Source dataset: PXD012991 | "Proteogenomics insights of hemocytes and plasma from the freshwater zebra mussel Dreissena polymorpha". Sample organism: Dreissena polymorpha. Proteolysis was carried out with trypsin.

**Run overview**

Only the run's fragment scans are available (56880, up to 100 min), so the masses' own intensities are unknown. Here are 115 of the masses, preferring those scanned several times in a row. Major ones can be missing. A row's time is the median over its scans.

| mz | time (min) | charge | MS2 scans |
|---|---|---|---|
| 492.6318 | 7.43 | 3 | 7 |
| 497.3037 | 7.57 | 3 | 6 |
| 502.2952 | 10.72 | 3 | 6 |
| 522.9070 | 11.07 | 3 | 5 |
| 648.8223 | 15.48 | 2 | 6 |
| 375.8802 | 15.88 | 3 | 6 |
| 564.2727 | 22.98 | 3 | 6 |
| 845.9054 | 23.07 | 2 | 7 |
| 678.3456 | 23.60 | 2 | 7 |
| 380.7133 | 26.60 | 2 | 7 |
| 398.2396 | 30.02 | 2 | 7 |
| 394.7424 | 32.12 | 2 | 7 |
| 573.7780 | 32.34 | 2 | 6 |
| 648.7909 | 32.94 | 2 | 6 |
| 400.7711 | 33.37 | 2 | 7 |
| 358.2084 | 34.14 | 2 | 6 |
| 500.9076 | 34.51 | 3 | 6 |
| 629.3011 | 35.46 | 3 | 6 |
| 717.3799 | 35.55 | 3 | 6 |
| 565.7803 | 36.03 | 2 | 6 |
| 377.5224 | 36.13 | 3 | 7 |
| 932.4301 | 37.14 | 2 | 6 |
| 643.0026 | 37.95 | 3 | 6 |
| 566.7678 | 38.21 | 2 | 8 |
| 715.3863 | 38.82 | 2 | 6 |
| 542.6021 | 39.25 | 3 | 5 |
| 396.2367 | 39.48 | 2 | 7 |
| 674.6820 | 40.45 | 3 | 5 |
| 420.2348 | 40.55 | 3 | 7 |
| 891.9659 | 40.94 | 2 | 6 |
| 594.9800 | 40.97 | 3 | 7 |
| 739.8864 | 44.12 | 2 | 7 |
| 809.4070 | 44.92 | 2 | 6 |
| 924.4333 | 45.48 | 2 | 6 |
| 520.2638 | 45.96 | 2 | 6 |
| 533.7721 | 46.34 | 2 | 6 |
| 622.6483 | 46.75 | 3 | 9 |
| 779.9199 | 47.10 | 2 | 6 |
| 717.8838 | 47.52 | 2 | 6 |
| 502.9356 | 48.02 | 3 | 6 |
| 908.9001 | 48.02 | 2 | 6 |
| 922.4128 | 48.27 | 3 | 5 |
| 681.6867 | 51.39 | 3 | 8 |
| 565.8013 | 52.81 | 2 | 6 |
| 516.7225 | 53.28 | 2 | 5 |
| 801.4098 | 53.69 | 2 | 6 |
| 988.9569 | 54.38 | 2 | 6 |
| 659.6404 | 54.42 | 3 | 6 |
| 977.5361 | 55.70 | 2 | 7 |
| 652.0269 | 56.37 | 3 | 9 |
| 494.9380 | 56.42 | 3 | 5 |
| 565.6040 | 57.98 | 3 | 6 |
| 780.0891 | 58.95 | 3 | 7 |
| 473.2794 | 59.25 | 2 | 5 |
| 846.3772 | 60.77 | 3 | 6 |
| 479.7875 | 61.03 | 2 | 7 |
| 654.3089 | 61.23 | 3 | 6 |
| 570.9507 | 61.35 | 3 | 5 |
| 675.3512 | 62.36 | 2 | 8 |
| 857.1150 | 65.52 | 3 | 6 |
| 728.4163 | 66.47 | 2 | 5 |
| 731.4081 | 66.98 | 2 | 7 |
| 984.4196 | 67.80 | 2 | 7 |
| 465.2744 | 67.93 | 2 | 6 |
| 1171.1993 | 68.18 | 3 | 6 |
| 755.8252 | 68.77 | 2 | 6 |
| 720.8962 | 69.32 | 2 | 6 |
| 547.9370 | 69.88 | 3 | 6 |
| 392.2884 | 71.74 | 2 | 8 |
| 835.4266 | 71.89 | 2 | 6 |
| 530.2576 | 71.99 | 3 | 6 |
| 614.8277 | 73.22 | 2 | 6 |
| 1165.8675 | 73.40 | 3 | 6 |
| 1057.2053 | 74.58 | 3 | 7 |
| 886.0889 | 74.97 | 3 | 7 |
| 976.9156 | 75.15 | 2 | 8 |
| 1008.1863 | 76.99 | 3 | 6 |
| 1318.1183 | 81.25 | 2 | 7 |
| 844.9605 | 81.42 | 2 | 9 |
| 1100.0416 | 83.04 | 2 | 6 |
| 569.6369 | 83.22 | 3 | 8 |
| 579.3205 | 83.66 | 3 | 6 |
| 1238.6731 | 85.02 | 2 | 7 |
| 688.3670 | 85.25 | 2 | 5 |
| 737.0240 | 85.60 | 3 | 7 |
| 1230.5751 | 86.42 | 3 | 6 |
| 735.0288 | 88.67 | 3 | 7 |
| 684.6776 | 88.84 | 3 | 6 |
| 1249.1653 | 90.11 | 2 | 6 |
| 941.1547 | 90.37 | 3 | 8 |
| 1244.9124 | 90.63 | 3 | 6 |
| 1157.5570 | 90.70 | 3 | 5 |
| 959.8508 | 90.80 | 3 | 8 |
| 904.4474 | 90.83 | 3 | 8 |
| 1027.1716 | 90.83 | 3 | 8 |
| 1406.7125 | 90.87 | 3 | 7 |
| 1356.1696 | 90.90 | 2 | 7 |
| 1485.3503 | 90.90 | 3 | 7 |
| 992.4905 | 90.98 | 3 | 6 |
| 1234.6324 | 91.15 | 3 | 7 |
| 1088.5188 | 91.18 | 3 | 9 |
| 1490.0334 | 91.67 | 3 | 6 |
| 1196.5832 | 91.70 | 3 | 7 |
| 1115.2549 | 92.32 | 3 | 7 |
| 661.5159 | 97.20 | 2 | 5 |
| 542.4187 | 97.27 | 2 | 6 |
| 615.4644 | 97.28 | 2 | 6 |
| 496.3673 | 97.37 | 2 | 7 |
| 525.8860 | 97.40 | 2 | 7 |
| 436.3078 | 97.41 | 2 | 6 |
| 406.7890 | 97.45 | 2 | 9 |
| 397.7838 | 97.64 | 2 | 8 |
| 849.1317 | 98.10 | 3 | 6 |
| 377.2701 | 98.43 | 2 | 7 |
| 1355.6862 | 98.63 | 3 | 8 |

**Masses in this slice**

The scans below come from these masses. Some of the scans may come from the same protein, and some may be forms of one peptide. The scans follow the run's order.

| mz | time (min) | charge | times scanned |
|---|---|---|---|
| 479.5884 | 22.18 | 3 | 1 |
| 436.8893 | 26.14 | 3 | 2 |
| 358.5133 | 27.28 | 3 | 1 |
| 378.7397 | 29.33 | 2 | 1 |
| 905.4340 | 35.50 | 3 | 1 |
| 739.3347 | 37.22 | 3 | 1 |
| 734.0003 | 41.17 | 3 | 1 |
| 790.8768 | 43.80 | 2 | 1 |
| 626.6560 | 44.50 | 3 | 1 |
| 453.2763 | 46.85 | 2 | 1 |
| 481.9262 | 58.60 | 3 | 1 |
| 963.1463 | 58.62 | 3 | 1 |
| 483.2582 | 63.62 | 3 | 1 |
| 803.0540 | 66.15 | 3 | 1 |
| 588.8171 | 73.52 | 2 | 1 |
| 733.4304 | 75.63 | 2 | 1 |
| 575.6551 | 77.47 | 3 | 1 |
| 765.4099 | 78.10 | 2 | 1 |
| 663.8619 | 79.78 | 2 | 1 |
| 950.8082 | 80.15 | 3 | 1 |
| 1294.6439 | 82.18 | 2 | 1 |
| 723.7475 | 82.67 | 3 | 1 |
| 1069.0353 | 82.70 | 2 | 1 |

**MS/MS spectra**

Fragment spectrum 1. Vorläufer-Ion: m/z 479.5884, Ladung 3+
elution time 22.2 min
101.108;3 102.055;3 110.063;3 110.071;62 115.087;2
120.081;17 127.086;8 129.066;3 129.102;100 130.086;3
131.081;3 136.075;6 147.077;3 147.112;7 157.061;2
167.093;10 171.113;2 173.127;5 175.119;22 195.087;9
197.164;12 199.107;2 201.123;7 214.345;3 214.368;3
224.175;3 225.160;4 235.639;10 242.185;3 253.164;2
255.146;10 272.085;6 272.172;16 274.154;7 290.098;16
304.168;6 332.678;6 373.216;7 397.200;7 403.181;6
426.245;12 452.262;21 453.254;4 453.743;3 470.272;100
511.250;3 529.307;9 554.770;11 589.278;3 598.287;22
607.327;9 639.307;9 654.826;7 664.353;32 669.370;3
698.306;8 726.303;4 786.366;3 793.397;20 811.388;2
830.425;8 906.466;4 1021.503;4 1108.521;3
What each peak is:
101.108: a1
102.055: imm. E
110.071: imm. H
167.093: internal-GH-CO
171.113: internal-PT-CO
173.127: internal-LS-CO
175.119: y1
195.087: internal-GH
199.107: internal-PT
201.123: internal-LS
224.175: b2-H2O
225.160: b2-NH3
235.639: y4^2
242.185: b2
255.146: y2-NH3
272.085: internal-SSD-H2O
272.172: y2
290.098: internal-SSD
304.168: y5^2
332.678: y6^2
373.216: y3
397.200: y7^2
403.181: internal-LSSD
452.262: y4-H2O
453.743: y8^2
470.272: y4
511.250: y9^2
554.770: y10^2
589.278: y11-H2O^2
598.287: y11^2
607.327: y5
654.826: y12^2
664.353: y6
793.397: y7
830.425: b8
906.466: y8
1021.503: y9
1108.521: y10
Top candidate: KLSSDLEGHPTPR (99%)

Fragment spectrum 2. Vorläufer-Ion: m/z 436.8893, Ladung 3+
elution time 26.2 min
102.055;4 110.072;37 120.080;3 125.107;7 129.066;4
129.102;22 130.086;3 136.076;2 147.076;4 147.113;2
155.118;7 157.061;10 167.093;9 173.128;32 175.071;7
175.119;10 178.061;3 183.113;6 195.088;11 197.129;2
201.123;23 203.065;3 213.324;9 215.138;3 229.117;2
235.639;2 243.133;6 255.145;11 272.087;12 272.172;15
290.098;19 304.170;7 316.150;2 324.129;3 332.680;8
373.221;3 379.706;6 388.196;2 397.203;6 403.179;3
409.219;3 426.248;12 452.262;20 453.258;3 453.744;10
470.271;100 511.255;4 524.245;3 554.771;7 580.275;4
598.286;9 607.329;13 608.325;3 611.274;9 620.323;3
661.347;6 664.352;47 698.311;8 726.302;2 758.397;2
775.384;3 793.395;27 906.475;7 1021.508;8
Against scan 1, this peptide measures about 128.10 Da lighter. Shared peaks include scan 1's y7, y7^2, y8, y8^2, y9, y9^2, y10^2 and y11^2.
What each peak is:
102.055: imm. E
110.072: imm. H
147.076: internal-SS-CO
157.061: internal-SS-H2O
167.093: internal-GH-CO
173.128: a2
175.071: internal-SS
175.119: y1
183.113: b2-H2O
195.088: internal-GH
201.123: b2
203.065: internal-SD
215.138: internal-LE-CO
229.117: internal-DL
235.639: y4^2
243.133: internal-LE
255.145: y2-NH3
272.087: internal-SSD-H2O
272.172: y2
290.098: internal-SSD
304.170: y5^2
316.150: internal-SDL
324.129: internal-EGH
332.680: y6^2
373.221: y3
388.196: y7-H2O^2
397.203: y7^2
403.179: b4
452.262: y4-H2O
453.744: y8^2
470.271: y4
511.255: y9^2
554.771: y10^2
598.286: y11^2
607.329: y5
664.352: y6
775.384: y7-H2O
793.395: y7
906.475: y8
1021.508: y9
Top candidate: LSSDLEGHPTPR (99%)

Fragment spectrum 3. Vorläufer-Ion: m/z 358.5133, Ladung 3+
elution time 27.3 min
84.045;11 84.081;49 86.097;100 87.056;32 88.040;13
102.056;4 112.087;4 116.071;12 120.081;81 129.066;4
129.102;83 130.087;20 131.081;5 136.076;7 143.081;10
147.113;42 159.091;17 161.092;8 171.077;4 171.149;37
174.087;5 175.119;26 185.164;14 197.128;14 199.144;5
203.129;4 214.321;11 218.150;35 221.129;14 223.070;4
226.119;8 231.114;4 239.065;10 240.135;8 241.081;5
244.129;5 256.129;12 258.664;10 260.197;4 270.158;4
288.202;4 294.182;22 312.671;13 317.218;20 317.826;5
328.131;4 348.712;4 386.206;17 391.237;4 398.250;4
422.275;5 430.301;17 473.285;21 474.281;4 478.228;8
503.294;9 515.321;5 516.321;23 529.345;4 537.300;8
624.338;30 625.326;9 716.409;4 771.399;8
What each peak is:
84.081: imm. K-NH3
87.056: a1
88.040: imm. D
120.081: imm. F
129.102: y1-H2O
130.087: y1-NH3
147.113: y1
174.087: a2
203.129: y3-NH3^2
294.182: y2
312.671: y5^2
386.206: y6^2
422.275: y3
478.228: internal-FSDK
537.300: y4
624.338: y5
771.399: y6
Top candidate: NSTFSDKFK (99%)

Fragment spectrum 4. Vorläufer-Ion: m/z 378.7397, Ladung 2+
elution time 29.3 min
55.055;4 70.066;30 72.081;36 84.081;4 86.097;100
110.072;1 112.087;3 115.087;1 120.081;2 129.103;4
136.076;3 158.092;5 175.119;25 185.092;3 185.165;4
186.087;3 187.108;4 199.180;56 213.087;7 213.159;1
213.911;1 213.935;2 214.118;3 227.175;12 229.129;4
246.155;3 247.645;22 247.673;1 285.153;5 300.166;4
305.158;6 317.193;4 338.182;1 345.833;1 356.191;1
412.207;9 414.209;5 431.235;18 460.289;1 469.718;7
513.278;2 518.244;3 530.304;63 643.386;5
What each peak is:
72.081: imm. V
86.097: imm. L/I
112.087: imm. R-NH3
158.092: y1-NH3
175.119: y1
185.165: internal-IV-CO
186.087: internal-NA
199.180: a2
213.159: internal-IV
214.118: internal-VN
227.175: b2
229.129: y2-NH3
246.155: y2
285.153: internal-VNA
300.166: y3-NH3
317.193: y3
356.191: internal-VNAA
414.209: y4-NH3
431.235: y4
513.278: y5-NH3
530.304: y5
643.386: y6
Top candidate: LIVNAAR (98%)

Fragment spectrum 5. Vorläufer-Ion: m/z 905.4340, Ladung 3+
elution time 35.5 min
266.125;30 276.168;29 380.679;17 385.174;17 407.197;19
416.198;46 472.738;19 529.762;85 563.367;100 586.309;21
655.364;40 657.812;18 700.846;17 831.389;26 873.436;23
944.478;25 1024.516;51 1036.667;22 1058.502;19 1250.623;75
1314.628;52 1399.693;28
What each peak is:
266.125: b2
276.168: y2
380.679: b6^2
385.174: b3-H2O
407.197: b7-H2O^2
416.198: b7^2
472.738: b8^2
529.762: b9^2
586.309: b10^2
655.364: y5
657.812: y11^2
831.389: b7
873.436: y7
944.478: b8
1024.516: y9-CH4SO
1058.502: b9
1250.623: y11-CH4SO
1314.628: y11
1399.693: b12
Top candidate: HQHQQTAINLNNPESQAM(+15.99)HLETR at M+1 (80%); HQHQQTAINLNN(+0.98)PESQAM(+15.99)HLETR (5%)

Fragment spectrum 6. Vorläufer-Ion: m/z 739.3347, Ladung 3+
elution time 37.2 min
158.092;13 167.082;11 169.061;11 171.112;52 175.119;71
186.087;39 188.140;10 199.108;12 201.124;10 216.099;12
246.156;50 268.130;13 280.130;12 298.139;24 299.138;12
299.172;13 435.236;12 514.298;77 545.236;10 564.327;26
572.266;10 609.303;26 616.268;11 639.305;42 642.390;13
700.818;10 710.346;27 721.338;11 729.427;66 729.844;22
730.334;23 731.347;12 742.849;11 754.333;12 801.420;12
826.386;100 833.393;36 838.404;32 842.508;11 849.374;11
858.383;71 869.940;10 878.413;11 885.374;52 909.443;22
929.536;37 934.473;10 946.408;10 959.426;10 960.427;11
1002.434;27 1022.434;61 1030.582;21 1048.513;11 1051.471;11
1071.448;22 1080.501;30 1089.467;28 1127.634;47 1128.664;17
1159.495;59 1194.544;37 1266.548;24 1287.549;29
What each peak is:
158.092: y1-NH3
171.112: b2
175.119: y1
246.156: y2
299.172: b3
639.305: y5
700.818: y11^2
754.333: y6
826.386: y14-CH4SO^2
849.374: y14-H2O^2
858.383: y14^2
885.374: y7
1022.434: y8
1159.495: y9
1194.544: b11
1287.549: y10
Top candidate: LGQSDPAM(+15.99)LQHHMDTYEAR (99%)
Further peaks fit a co-eluting peptide: IGINGNAQTSSPYR [z=2] - y3 435.236, y6 710.346, y7 838.404, y8 909.443, y10 1080.501

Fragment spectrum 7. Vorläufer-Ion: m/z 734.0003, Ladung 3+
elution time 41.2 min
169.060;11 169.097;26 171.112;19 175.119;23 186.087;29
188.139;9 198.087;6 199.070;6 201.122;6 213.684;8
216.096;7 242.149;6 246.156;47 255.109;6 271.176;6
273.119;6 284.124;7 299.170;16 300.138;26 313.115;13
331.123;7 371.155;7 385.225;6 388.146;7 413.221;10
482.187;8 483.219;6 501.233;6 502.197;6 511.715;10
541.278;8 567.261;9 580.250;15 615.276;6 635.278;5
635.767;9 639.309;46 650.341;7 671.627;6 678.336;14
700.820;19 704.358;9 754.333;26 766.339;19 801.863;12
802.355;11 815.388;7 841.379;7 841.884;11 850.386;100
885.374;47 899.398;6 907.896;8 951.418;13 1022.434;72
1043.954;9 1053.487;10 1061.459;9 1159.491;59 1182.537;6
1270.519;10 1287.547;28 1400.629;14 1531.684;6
Against scan 6, the neutral mass is about 16.00 Da lighter. Recurring here: scan 6's y2, y5, y6, y7, y8, y9, y10 and y11^2. Moved by the same mass, divided by the ion's charge: scan 6's y14^2 to 850.386.
What each peak is:
169.097: internal-PA
171.112: b2
175.119: y1
186.087: internal-GQ
198.087: internal-QS-H2O
216.096: internal-QS
242.149: internal-LQ
246.156: y2
255.109: internal-GQS-H2O
271.176: a3
273.119: internal-GQS
284.124: internal-DPA
299.170: b3
300.138: internal-PAM
313.115: internal-QSD-H2O
331.123: internal-QSD
371.155: internal-SDPA
388.146: internal-GQSD
413.221: internal-PAML
483.219: b5-H2O
501.233: b5
511.715: y8^2
541.278: internal-PAMLQ
580.250: y9^2
635.278: y10-H2O^2
635.767: y10-NH3^2
639.309: y5
678.336: internal-PAMLQH
700.820: y11^2
754.333: y6
766.339: y12^2
801.863: y13^2
841.379: y14-H2O^2
841.884: y14-H2O^2 iso1
850.386: y14^2
885.374: y7
907.896: y15^2
951.418: y16^2
1022.434: y8
1043.954: y18^2
1159.491: y9
1270.519: y10-NH3
1287.547: y10
1400.629: y11
1531.684: y12
Top candidate: LGQSDPAMLQHHMDTYEAR (99%)

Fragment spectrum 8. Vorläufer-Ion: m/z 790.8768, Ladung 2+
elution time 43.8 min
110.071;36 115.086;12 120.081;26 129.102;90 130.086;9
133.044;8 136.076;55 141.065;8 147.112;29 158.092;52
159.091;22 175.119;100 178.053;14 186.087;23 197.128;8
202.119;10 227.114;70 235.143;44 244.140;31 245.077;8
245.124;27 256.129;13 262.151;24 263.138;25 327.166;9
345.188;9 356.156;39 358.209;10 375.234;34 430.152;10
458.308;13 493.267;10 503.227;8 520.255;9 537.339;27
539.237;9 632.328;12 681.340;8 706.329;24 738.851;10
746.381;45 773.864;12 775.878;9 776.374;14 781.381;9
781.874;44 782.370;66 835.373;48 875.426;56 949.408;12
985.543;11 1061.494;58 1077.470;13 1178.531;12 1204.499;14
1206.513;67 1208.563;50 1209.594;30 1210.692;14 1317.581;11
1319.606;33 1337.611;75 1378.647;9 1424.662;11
What each peak is:
120.081: imm. F
158.092: y1-NH3
159.091: imm. W
175.119: y1
227.114: b2-NH3
244.140: b2
245.124: y2-NH3
262.151: y2
345.188: a3
356.156: b3-NH3
358.209: y3-NH3
375.234: y3
503.227: b4-NH3
520.255: b4
539.237: b8^2
632.328: y5
706.329: b5
738.851: y11-NH3^2
746.381: y6
781.874: prec-H2O^2
782.370: prec-NH3^2
835.373: b6
875.426: y7
949.408: b7
1061.494: y8
1077.470: b8
1206.513: b9
1208.563: y9
1319.606: b10
1337.611: y10
Top candidate: SREFWENQEISR (99%)

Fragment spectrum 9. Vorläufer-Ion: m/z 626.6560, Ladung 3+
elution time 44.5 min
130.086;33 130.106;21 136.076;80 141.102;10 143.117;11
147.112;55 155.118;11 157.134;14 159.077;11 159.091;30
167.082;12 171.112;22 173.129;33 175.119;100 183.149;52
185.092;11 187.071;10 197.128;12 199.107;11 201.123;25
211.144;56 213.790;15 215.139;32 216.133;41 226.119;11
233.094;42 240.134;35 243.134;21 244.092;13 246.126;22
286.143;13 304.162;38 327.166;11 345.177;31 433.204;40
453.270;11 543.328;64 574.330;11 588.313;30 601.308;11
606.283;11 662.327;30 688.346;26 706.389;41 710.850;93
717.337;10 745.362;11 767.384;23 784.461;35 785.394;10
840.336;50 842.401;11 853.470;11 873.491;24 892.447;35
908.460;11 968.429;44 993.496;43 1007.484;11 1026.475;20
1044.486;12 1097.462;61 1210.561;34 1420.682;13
What each peak is:
136.076: imm. Y
175.119: y1
199.107: b2-NH3
216.133: b2
304.162: y2
327.166: b3-H2O
345.177: b3
433.204: y3
453.270: internal-ELPL
662.327: y10^2
710.850: y11^2
767.384: y12^2
840.336: y6
968.429: y7
1097.462: y8
1210.561: y9
1420.682: y11
Top candidate: SKELPLLEKEYDEER (99%)

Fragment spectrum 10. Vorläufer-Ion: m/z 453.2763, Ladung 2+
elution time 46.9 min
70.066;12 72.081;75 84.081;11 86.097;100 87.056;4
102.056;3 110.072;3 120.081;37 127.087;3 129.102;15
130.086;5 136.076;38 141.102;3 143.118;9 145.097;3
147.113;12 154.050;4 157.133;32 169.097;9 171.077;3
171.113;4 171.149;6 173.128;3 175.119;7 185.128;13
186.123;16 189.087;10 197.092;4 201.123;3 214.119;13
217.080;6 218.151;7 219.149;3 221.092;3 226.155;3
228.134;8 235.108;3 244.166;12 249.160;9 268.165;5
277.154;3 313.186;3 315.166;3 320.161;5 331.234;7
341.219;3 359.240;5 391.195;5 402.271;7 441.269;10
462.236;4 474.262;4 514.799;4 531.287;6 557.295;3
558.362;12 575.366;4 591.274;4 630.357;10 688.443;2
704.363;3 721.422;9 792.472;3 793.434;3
What each peak is:
72.081: imm. V
84.081: imm. K-NH3
86.097: imm. L/I
129.102: y1-H2O
130.086: y1-NH3
136.076: imm. Y
143.118: internal-VA-CO
147.113: y1
157.133: a2
171.113: internal-VA
185.128: b2
201.123: y2-NH3
218.151: y2
221.092: internal-YG
228.134: internal-GVA
235.108: internal-AY
320.161: internal-YGV
331.234: y3
341.219: internal-GVAL
391.195: internal-AYGV
402.271: y4
558.362: y6
721.422: y7
Top candidate: LAYGVALAK (99%)

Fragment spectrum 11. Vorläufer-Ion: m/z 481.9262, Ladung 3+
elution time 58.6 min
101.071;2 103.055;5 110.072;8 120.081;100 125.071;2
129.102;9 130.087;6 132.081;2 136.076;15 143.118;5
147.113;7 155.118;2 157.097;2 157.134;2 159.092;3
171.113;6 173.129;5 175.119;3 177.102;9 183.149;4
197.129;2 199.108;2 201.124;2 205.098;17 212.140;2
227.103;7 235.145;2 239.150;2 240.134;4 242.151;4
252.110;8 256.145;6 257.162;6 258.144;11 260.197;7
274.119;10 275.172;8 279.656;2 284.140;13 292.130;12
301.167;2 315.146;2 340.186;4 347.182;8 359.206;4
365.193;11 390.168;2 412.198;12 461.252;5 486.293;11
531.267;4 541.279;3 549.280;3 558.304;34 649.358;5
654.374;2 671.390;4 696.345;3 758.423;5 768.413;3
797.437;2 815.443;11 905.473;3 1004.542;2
What each peak is:
110.072: imm. H
120.081: imm. F
129.102: y1-H2O
130.087: y1-NH3
136.076: imm. Y
147.113: y1
199.108: internal-PE-CO
227.103: internal-PE
252.110: b2
260.197: y2
340.186: internal-PEL
347.182: b3-H2O
365.193: b3
390.168: internal-YPE
486.293: y4
531.267: b5-H2O
549.280: b5
649.358: y5
696.345: b6
Top candidate: HNIPSFVYPELK (99%)
Further peaks fit a co-eluting peptide: FGSLPWQK [z=2] - b2 205.098, y2 275.172, b3 292.130, y3 461.252, y4 558.304, y5 671.390, y6 758.423, y7 815.443

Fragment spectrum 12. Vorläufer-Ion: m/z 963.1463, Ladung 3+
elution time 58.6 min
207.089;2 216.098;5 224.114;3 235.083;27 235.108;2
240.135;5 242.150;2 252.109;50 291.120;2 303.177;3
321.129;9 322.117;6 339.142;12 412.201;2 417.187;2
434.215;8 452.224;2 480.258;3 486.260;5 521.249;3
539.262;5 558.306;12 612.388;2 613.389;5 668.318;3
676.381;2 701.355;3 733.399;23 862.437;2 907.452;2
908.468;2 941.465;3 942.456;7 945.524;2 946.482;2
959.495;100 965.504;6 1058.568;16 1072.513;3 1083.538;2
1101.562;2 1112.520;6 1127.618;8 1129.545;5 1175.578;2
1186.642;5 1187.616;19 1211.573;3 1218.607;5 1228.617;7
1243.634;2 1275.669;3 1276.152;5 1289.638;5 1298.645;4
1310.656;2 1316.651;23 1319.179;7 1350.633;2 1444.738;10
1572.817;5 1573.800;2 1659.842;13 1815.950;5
What each peak is:
216.098: internal-SQ
224.114: a2
235.083: b2-NH3
235.108: internal-SF
242.150: internal-IQ
252.109: b2
303.177: y2
321.129: b3-H2O
322.117: b3-NH3
339.142: b3
434.215: b4-H2O
452.224: b4
480.258: y8^2
486.260: internal-KEEV
521.249: b5-H2O
539.262: b5
668.318: b6-H2O
676.381: y5
733.399: y6
862.437: y7
908.468: y16^2
942.456: y8-NH3
959.495: y8
1058.568: y9
1072.513: b10
1101.562: y20^2
1112.520: b11-NH3
1129.545: b11
1187.616: y10
1211.573: b12-NH3
1218.607: y22^2
1228.617: b12
1298.645: y11-H2O
1316.651: y11
1444.738: y12
1572.817: y13
1659.842: y14
1815.950: y16
Top candidate: NHSLSFGTDLGVSQKEEVPEGPYIQR (99%)

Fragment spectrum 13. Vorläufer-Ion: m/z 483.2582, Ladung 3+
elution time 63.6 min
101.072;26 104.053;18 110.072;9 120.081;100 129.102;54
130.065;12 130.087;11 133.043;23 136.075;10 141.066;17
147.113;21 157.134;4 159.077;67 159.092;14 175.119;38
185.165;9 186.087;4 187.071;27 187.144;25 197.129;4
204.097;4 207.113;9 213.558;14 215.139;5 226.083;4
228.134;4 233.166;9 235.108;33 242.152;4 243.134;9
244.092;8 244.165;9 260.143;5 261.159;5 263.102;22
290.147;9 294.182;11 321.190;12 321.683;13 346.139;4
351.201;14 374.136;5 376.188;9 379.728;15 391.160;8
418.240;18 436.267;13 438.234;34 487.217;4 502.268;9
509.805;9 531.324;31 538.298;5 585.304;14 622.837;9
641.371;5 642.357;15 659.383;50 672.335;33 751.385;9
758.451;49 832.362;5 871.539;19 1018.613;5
What each peak is:
101.072: imm. Q
120.081: imm. F
159.077: a2
175.119: y1
187.071: b2
228.134: internal-VQ
233.166: internal-FL-CO
235.108: internal-DF-CO
242.152: internal-QL
244.092: internal-QD
261.159: internal-FL
263.102: internal-DF
290.147: y2
321.190: y5-H2O^2
321.683: y5-NH3^2
376.188: internal-DFL
379.728: y6^2
391.160: internal-QDF
418.240: y3
436.267: y7^2
509.805: y8^2
531.324: y4
622.837: y10-NH3^2
641.371: y5-H2O
642.357: y5-NH3
659.383: y5
758.451: y6
871.539: y7
1018.613: y8
Top candidate: DAQDFLVQLKDR (99%)
Further peaks fit a co-eluting peptide: MKIELC(+57.02)SFSGFK [z=3] - y1 147.113, b2 260.143, y2 294.182, y3 351.201, y4 438.234, b4 502.268, y5 585.304, y6 672.335, y7 832.362

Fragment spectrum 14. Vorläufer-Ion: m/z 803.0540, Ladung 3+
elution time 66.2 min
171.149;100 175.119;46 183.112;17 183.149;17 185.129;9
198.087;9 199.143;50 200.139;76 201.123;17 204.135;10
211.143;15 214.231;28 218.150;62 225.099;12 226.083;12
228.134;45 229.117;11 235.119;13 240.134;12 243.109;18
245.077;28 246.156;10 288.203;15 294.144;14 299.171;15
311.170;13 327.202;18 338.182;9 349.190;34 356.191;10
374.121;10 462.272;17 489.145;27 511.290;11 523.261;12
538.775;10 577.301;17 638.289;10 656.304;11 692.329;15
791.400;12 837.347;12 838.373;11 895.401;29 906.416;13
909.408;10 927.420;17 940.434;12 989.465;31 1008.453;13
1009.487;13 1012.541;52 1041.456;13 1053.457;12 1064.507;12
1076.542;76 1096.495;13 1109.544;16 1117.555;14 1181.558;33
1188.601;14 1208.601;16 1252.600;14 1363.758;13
What each peak is:
171.149: a2
199.143: b2
200.139: y2-H2O
201.123: y2-NH3
218.150: y2
327.202: b3
349.190: y3
356.191: internal-QNI
374.121: internal-DEE
462.272: y4
489.145: internal-DEED
577.301: y5
692.329: y6
791.400: y7
906.416: y8
927.420: y16^2
989.465: y9-CH4SO
1053.457: y9
1096.495: y19-NH3^2
1117.555: y10-CH4SO
1181.558: y10
1252.600: y11
Top candidate: VVQNIDEEDLAKM(+15.99)DVDDIMAK (99%)

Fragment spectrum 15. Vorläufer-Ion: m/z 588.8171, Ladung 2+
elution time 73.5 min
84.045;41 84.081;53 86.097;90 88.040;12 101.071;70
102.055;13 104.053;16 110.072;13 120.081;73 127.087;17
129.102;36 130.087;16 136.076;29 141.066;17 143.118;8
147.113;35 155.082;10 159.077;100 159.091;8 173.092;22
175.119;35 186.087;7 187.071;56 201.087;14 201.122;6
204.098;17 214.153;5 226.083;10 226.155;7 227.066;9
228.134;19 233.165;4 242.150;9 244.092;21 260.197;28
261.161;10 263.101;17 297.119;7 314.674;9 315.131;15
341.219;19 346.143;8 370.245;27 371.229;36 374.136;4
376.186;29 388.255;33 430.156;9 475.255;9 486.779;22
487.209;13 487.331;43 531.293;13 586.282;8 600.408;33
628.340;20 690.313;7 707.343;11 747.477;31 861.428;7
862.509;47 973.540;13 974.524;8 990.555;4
Relative to scan 13, this peptide measures about 271.13 Da lighter. Shared peaks include that scan's b2. Shifted by that mass: that scan's y4 to 260.197 (y2 here), y5 to 388.255 (y3 here), y7 to 600.408 (y5 here), y8 to 747.477 (y6 here).
What each peak is:
84.045: imm. Q-NH3
84.081: imm. K-NH3
86.097: imm. L/I
88.040: a1
101.071: imm. Q
120.081: imm. F
129.102: y1-H2O
130.087: y1-NH3
147.113: y1
159.077: a2
187.071: b2
214.153: internal-QL-CO
228.134: internal-VQ
233.165: internal-FL-CO
242.150: internal-QL
244.092: internal-QD
260.197: y2
261.161: internal-FL
263.101: internal-DF
297.119: b3-H2O
315.131: b3
341.219: internal-LVQ
370.245: y3-H2O
371.229: y3-NH3
376.186: internal-DFL
388.255: y3
430.156: b4
475.255: internal-DFLV
486.779: y8-H2O^2
487.331: y4
531.293: y9^2
600.408: y5
690.313: b6
747.477: y6
862.509: y7
973.540: y8-NH3
990.555: y8
Top candidate: DAQDFLVQLK (99%)

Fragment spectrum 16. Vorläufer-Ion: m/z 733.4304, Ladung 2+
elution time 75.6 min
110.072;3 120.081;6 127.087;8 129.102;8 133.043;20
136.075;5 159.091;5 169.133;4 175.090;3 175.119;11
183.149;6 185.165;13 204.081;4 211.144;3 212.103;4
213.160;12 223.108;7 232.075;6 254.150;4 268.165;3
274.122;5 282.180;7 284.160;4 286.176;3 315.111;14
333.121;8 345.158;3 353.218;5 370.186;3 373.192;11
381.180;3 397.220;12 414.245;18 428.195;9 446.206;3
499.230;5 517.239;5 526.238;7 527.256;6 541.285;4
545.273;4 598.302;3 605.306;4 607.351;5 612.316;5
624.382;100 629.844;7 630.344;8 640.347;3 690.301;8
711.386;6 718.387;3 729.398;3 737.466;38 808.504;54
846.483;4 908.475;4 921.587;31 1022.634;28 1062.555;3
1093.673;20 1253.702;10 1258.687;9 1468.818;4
What each peak is:
133.043: imm. C(cam)
175.119: y1
183.149: internal-IP-CO
185.165: a2
204.081: internal-C(+57.02)A-CO
211.144: internal-IP
213.160: b2
232.075: internal-C(+57.02)A
268.165: internal-ATL-H2O
274.122: internal-LC(+57.02)
282.180: internal-AIP
286.176: internal-ATL
315.111: internal-C(+57.02)AT-H2O
333.121: internal-C(+57.02)AT
345.158: internal-LC(+57.02)A
353.218: internal-IPAA
373.192: b3
397.220: y4-NH3
414.245: y4
446.206: internal-LC(+57.02)AT
545.273: b5
607.351: y6-NH3
624.382: y6
640.347: b6-H2O
711.386: b7-H2O
729.398: b7
737.466: y7
808.504: y8
921.587: y9
1022.634: y10
1093.673: y11
1253.702: y12
Top candidate: VLC(+57.02)ATLAIPIPAAR (99%)

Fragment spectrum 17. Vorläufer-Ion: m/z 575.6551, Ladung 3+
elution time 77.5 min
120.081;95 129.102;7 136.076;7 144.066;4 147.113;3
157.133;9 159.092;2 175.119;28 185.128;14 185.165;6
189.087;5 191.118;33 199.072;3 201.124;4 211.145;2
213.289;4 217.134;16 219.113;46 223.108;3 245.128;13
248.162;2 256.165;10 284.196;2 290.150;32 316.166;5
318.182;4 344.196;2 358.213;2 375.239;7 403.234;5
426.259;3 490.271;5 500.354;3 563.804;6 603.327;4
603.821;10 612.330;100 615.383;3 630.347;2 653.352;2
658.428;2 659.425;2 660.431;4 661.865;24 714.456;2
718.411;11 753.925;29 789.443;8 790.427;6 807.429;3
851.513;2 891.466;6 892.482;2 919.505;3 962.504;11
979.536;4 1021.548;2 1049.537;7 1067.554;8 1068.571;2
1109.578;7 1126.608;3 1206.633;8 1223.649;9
What each peak is:
120.081: imm. F
157.133: internal-AL-CO
175.119: y1
185.128: internal-AL
189.087: internal-TS
191.118: a2
217.134: internal-PF-CO
219.113: b2
245.128: internal-PF
256.165: internal-AAL
284.196: internal-ALV
290.150: b3
316.166: internal-PFA
344.196: internal-VPF
375.239: a4
403.234: b4
490.271: y8^2
563.804: y9^2
603.327: y10-H2O^2
603.821: y10-NH3^2
612.330: y10^2
653.352: y11-NH3^2
661.865: y11^2
718.411: y12^2
753.925: y13^2
789.443: y14^2
790.427: y6-NH3
891.466: y7-NH3
962.504: y8-NH3
979.536: y8
1109.578: y9-NH3
1126.608: y9
1206.633: y10-NH3
1223.649: y10
Top candidate: FAALVPFATSFRLER (99%)

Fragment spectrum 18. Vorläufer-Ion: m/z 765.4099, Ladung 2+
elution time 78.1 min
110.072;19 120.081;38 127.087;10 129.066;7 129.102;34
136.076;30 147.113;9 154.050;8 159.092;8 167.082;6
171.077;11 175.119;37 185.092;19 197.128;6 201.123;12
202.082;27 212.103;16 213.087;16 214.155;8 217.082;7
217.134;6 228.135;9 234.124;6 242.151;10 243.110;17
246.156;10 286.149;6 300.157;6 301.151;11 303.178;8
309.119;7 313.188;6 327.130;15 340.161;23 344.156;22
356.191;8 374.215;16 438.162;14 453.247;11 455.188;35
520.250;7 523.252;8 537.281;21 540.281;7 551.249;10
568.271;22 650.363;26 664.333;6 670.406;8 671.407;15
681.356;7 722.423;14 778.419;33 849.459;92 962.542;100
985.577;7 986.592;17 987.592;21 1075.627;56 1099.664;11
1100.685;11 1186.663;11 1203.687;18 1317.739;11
What each peak is:
136.076: imm. Y
175.119: y1
185.092: a2
212.103: internal-PN
213.087: b2
214.155: internal-QL-CO
242.151: internal-QL
243.110: internal-NQ
286.149: y2-NH3
303.178: y2
309.119: b3-H2O
313.188: internal-LAQ
327.130: b3
340.161: internal-PNQ
356.191: internal-NQL
374.215: y3
438.162: b4-NH3
453.247: internal-PNQL
455.188: b4
520.250: y4-NH3
537.281: y4
540.281: a5
551.249: b5-NH3
568.271: b5
650.363: y5
664.333: b6-NH3
681.356: b6
778.419: y6
849.459: y7
962.542: y8
1075.627: y9
1186.663: y10-NH3
1203.687: y10
1317.739: y11
Top candidate: DPNQLLAQLYAQR (99%)

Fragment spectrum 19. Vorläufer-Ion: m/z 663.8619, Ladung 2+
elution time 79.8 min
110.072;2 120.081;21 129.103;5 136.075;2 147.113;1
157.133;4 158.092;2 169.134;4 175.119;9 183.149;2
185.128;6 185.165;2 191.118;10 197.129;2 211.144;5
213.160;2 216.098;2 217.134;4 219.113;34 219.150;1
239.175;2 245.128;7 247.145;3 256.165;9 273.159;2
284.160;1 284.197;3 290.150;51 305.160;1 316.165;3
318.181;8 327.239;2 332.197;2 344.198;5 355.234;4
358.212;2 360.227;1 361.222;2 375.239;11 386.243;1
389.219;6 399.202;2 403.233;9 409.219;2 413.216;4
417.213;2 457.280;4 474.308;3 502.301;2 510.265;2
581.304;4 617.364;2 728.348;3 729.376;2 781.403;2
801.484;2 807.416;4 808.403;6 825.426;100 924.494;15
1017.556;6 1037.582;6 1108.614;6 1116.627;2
Compared with scan 17, the neutral mass is about 398.23 Da lighter. Shared peaks include that scan's b2, b3, b4 and y1. Shifted by that mass, divided by the ion's charge: that scan's y8 to 581.304 (y5 here), y10 to 825.426 (y7 here), y10^2 to 413.216 (y7^2 here).
What each peak is:
120.081: imm. F
157.133: internal-AL-CO
158.092: y1-NH3
169.134: internal-VP-CO
175.119: y1
185.128: internal-AL
185.165: internal-LV-CO
191.118: a2
197.129: internal-VP
213.160: internal-LV
217.134: internal-PF-CO
219.113: b2
245.128: internal-PF
256.165: internal-AAL
284.197: internal-ALV
290.150: b3
305.160: y2-NH3
316.165: internal-PFA
344.198: internal-VPF
355.234: internal-AALV
375.239: a4
403.233: b4
409.219: y3
413.216: y7^2
417.213: internal-PFAT
457.280: internal-LVPF
474.308: a5
502.301: b5
510.265: y4
581.304: y5
807.416: y7-H2O
808.403: y7-NH3
825.426: y7
924.494: y8
1037.582: y9
1108.614: y10
Top candidate: FAALVPFATSFR (99%)

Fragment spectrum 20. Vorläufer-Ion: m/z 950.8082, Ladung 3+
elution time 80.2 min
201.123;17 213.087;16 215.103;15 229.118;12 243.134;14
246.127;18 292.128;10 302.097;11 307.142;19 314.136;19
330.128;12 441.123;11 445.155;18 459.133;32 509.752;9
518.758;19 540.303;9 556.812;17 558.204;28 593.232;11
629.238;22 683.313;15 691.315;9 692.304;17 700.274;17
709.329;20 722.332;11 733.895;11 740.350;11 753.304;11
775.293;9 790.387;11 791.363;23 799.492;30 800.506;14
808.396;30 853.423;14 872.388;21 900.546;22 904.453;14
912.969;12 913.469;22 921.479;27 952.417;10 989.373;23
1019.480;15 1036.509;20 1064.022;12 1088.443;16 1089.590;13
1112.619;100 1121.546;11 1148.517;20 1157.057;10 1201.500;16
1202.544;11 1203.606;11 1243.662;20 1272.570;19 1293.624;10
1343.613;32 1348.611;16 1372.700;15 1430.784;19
What each peak is:
201.123: internal-SL
213.087: internal-PD
215.103: internal-DV
229.118: internal-ID
243.134: internal-LE
314.136: internal-PDT
330.128: internal-DVD
445.155: internal-DVDD
509.752: b9-H2O^2
518.758: b9^2
540.303: internal-PESLL
556.812: y10^2
593.232: b5-NH3
683.313: b12^2
691.315: b6-H2O
692.304: b6-NH3
709.329: b6
790.387: b7-H2O
791.363: b7-NH3
799.492: y7
808.396: b7
900.546: y8
904.453: b8-NH3
921.479: b8
1019.480: b9-NH3
1036.509: b9
1112.619: y10
1243.662: y11
1348.611: b12-NH3
1372.700: y12
Top candidate: QESHQVVIDVDDLEMPDTPESLLLK (90%)

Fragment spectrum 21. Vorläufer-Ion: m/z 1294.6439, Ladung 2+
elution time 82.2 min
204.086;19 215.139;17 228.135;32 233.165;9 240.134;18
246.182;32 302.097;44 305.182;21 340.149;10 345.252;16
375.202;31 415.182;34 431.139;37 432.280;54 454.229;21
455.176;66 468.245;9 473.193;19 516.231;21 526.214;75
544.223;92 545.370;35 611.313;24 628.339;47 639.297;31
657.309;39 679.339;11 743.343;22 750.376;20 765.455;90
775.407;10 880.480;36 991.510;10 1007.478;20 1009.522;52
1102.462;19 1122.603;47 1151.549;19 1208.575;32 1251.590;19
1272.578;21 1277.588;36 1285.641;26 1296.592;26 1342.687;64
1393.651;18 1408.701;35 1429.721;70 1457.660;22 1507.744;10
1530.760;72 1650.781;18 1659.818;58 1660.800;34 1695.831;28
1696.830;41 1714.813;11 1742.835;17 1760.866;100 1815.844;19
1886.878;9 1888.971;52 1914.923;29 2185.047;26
What each peak is:
228.135: b2
305.182: y3
375.202: b3
468.245: y4
679.339: y7-CH4SO
743.343: y7
750.376: y8-CH4SO
1102.462: y11
1151.549: y12-CH4SO
1208.575: y13-CH4SO
1272.578: y13
1285.641: prec-H2O^2
1393.651: y15-CH4SO
1457.660: y15
1714.813: y18
1815.844: y19
1886.878: y20
Top candidate: LNFIDVATGSLGQGLGC(+57.02)AAGM(+15.99)AYTGK (90%)

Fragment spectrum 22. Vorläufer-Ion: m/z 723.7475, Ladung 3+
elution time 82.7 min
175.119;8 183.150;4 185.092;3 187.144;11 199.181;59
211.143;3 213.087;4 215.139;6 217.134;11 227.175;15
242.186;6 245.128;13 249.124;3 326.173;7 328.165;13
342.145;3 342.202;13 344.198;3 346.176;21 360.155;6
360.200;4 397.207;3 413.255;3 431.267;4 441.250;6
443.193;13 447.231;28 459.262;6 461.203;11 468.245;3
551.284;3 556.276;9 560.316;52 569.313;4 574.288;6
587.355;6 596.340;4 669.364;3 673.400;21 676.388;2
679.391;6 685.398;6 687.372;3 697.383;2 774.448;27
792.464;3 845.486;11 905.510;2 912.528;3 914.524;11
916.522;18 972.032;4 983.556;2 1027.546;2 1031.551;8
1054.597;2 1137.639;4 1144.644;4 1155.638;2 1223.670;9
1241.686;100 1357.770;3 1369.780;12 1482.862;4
What each peak is:
175.119: y1
183.150: internal-PL-CO
185.092: internal-DP-CO
187.144: internal-TL-CO
199.181: a2
211.143: internal-PL
213.087: internal-DP
215.139: internal-TL
217.134: internal-PF-CO
227.175: b2
242.186: internal-LK
245.128: internal-PF
249.124: internal-FT
326.173: internal-IDP
328.165: internal-PFT-H2O
342.202: b3
346.176: internal-PFT
360.155: internal-DPF
360.200: y3
397.207: internal-PLDA
447.231: y4
459.262: internal-PFTL
461.203: internal-DPFT
468.245: internal-PLDAA
560.316: y5
587.355: internal-PFTLK
669.364: b6-H2O
673.400: y6
676.388: y13-H2O^2
685.398: y13^2
687.372: b6
774.448: y7
792.464: y15^2
845.486: y8
914.524: y17^2
916.522: y9
972.032: y18^2
1031.551: y10
1144.644: y11
1223.670: y12-H2O
1241.686: y12
1369.780: y13
1482.862: y14
Top candidate: IIDPFTLKPLDAATILSNAR (99%)

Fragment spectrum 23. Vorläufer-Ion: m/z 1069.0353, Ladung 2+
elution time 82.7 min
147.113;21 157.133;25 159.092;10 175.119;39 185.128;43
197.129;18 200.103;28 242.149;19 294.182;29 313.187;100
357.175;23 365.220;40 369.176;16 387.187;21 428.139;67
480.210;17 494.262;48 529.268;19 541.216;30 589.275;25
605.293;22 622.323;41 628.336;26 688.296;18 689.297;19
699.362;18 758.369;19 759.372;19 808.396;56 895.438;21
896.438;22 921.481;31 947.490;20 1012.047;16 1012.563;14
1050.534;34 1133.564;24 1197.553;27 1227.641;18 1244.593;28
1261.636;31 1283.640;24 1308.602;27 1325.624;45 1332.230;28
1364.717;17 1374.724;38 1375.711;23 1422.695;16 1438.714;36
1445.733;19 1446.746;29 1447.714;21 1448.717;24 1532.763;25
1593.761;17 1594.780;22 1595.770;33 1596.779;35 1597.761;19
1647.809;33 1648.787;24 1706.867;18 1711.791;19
What each peak is:
147.113: y1
157.133: a2
159.092: imm. W
185.128: b2
200.103: internal-AQ
242.149: internal-QL
294.182: y2
313.187: b3
357.175: internal-QLD
365.220: y3
387.187: internal-LDSA
494.262: y4
605.293: y5-NH3
622.323: y5
628.336: b6
699.362: b7
808.396: y6
921.481: y7
1050.534: y8
1133.564: y9-CH4SO
1197.553: y9
1308.602: y10-NH3
1325.624: y10
1438.714: y11
1596.779: y13
1647.809: y14-CH4SO
1711.791: y14
Top candidate: LAQLDSAIQM(+15.99)ELWQEAFK (99%)

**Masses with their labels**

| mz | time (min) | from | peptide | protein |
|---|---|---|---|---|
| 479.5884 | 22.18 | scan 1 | KLSSDLEGHPTPR | transketolase (A0A9D4JSG3) |
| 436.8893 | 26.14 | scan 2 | LSSDLEGHPTPR | transketolase (A0A9D4JSG3) |
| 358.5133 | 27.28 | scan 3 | NSTFSDKFK | transketolase (A0A9D4JSG3) |
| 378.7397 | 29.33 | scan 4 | LIVNAAR | Eukaryotic translation initiation factor 3 subunit A (A0A9D4EW33) |
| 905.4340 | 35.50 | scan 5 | HQHQQTAINLNNPESQAM(+15.99)HLETR at M+1 (uncertain) | Eukaryotic translation initiation factor 3 subunit A (A0A9D4EW33) |
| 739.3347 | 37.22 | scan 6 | LGQSDPAM(+15.99)LQHHMDTYEAR | transketolase (A0A9D4JSG3) |
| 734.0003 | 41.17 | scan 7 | LGQSDPAMLQHHMDTYEAR | transketolase (A0A9D4JSG3) |
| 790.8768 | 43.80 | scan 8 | SREFWENQEISR | Eukaryotic translation initiation factor 3 subunit A (A0A9D4EW33) |
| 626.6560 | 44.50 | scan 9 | SKELPLLEKEYDEER | Eukaryotic translation initiation factor 3 subunit A (A0A9D4EW33) |
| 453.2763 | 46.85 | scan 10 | LAYGVALAK | transketolase (A0A9D4JSG3) |
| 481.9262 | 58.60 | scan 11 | HNIPSFVYPELK | Eukaryotic translation initiation factor 3 subunit A (A0A9D4EW33) |
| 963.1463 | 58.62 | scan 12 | NHSLSFGTDLGVSQKEEVPEGPYIQR | Eukaryotic translation initiation factor 3 subunit A (A0A9D4EW33) |
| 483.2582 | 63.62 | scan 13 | DAQDFLVQLKDR | Eukaryotic translation initiation factor 3 subunit A (A0A9D4EW33) |
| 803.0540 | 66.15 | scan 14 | VVQNIDEEDLAKM(+15.99)DVDDIMAK | Eukaryotic translation initiation factor 3 subunit A (A0A9D4EW33) |
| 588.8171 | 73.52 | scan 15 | DAQDFLVQLK | Eukaryotic translation initiation factor 3 subunit A (A0A9D4EW33) |
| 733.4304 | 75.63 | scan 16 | VLC(+57.02)ATLAIPIPAAR | Eukaryotic translation initiation factor 3 subunit A (A0A9D4EW33) |
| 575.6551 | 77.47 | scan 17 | FAALVPFATSFRLER | Eukaryotic translation initiation factor 3 subunit A (A0A9D4EW33) |
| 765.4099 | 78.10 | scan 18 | DPNQLLAQLYAQR | Eukaryotic translation initiation factor 3 subunit A (A0A9D4EW33) |
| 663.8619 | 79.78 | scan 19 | FAALVPFATSFR | Eukaryotic translation initiation factor 3 subunit A (A0A9D4EW33) |
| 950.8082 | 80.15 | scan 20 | QESHQVVIDVDDLEMPDTPESLLLK | Eukaryotic translation initiation factor 3 subunit A (A0A9D4EW33) |
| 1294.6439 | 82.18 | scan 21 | LNFIDVATGSLGQGLGC(+57.02)AAGM(+15.99)AYTGK | transketolase (A0A9D4JSG3) |
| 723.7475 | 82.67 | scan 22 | IIDPFTLKPLDAATILSNAR | transketolase (A0A9D4JSG3) |
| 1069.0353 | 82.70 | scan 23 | LAQLDSAIQM(+15.99)ELWQEAFK | Eukaryotic translation initiation factor 3 subunit A (A0A9D4EW33) |

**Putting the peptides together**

- Scans 1, 2, 3, 6, 7, 10, 21 and 22: 7 peptides of transketolase (DPMN_120763, A0A9D4JSG3). These scans cover residues 102-140, 187-205, 323-331, 348-356 and 535-554 of its 625 residues.
- Scans 4, 5, 8, 9, 11, 12, 13, 14, 15, 16, 17, 18, 19, 20 and 23: 15 peptides of Eukaryotic translation initiation factor 3 subunit A (DPMN_164992, A0A9D4EW33). These scans cover residues 106-130, 211-251, 322-335, 377-388, 451-472, 484-509, 537-549, 655-675, 707-721, 724-735 and 759-770 of its 1299 residues.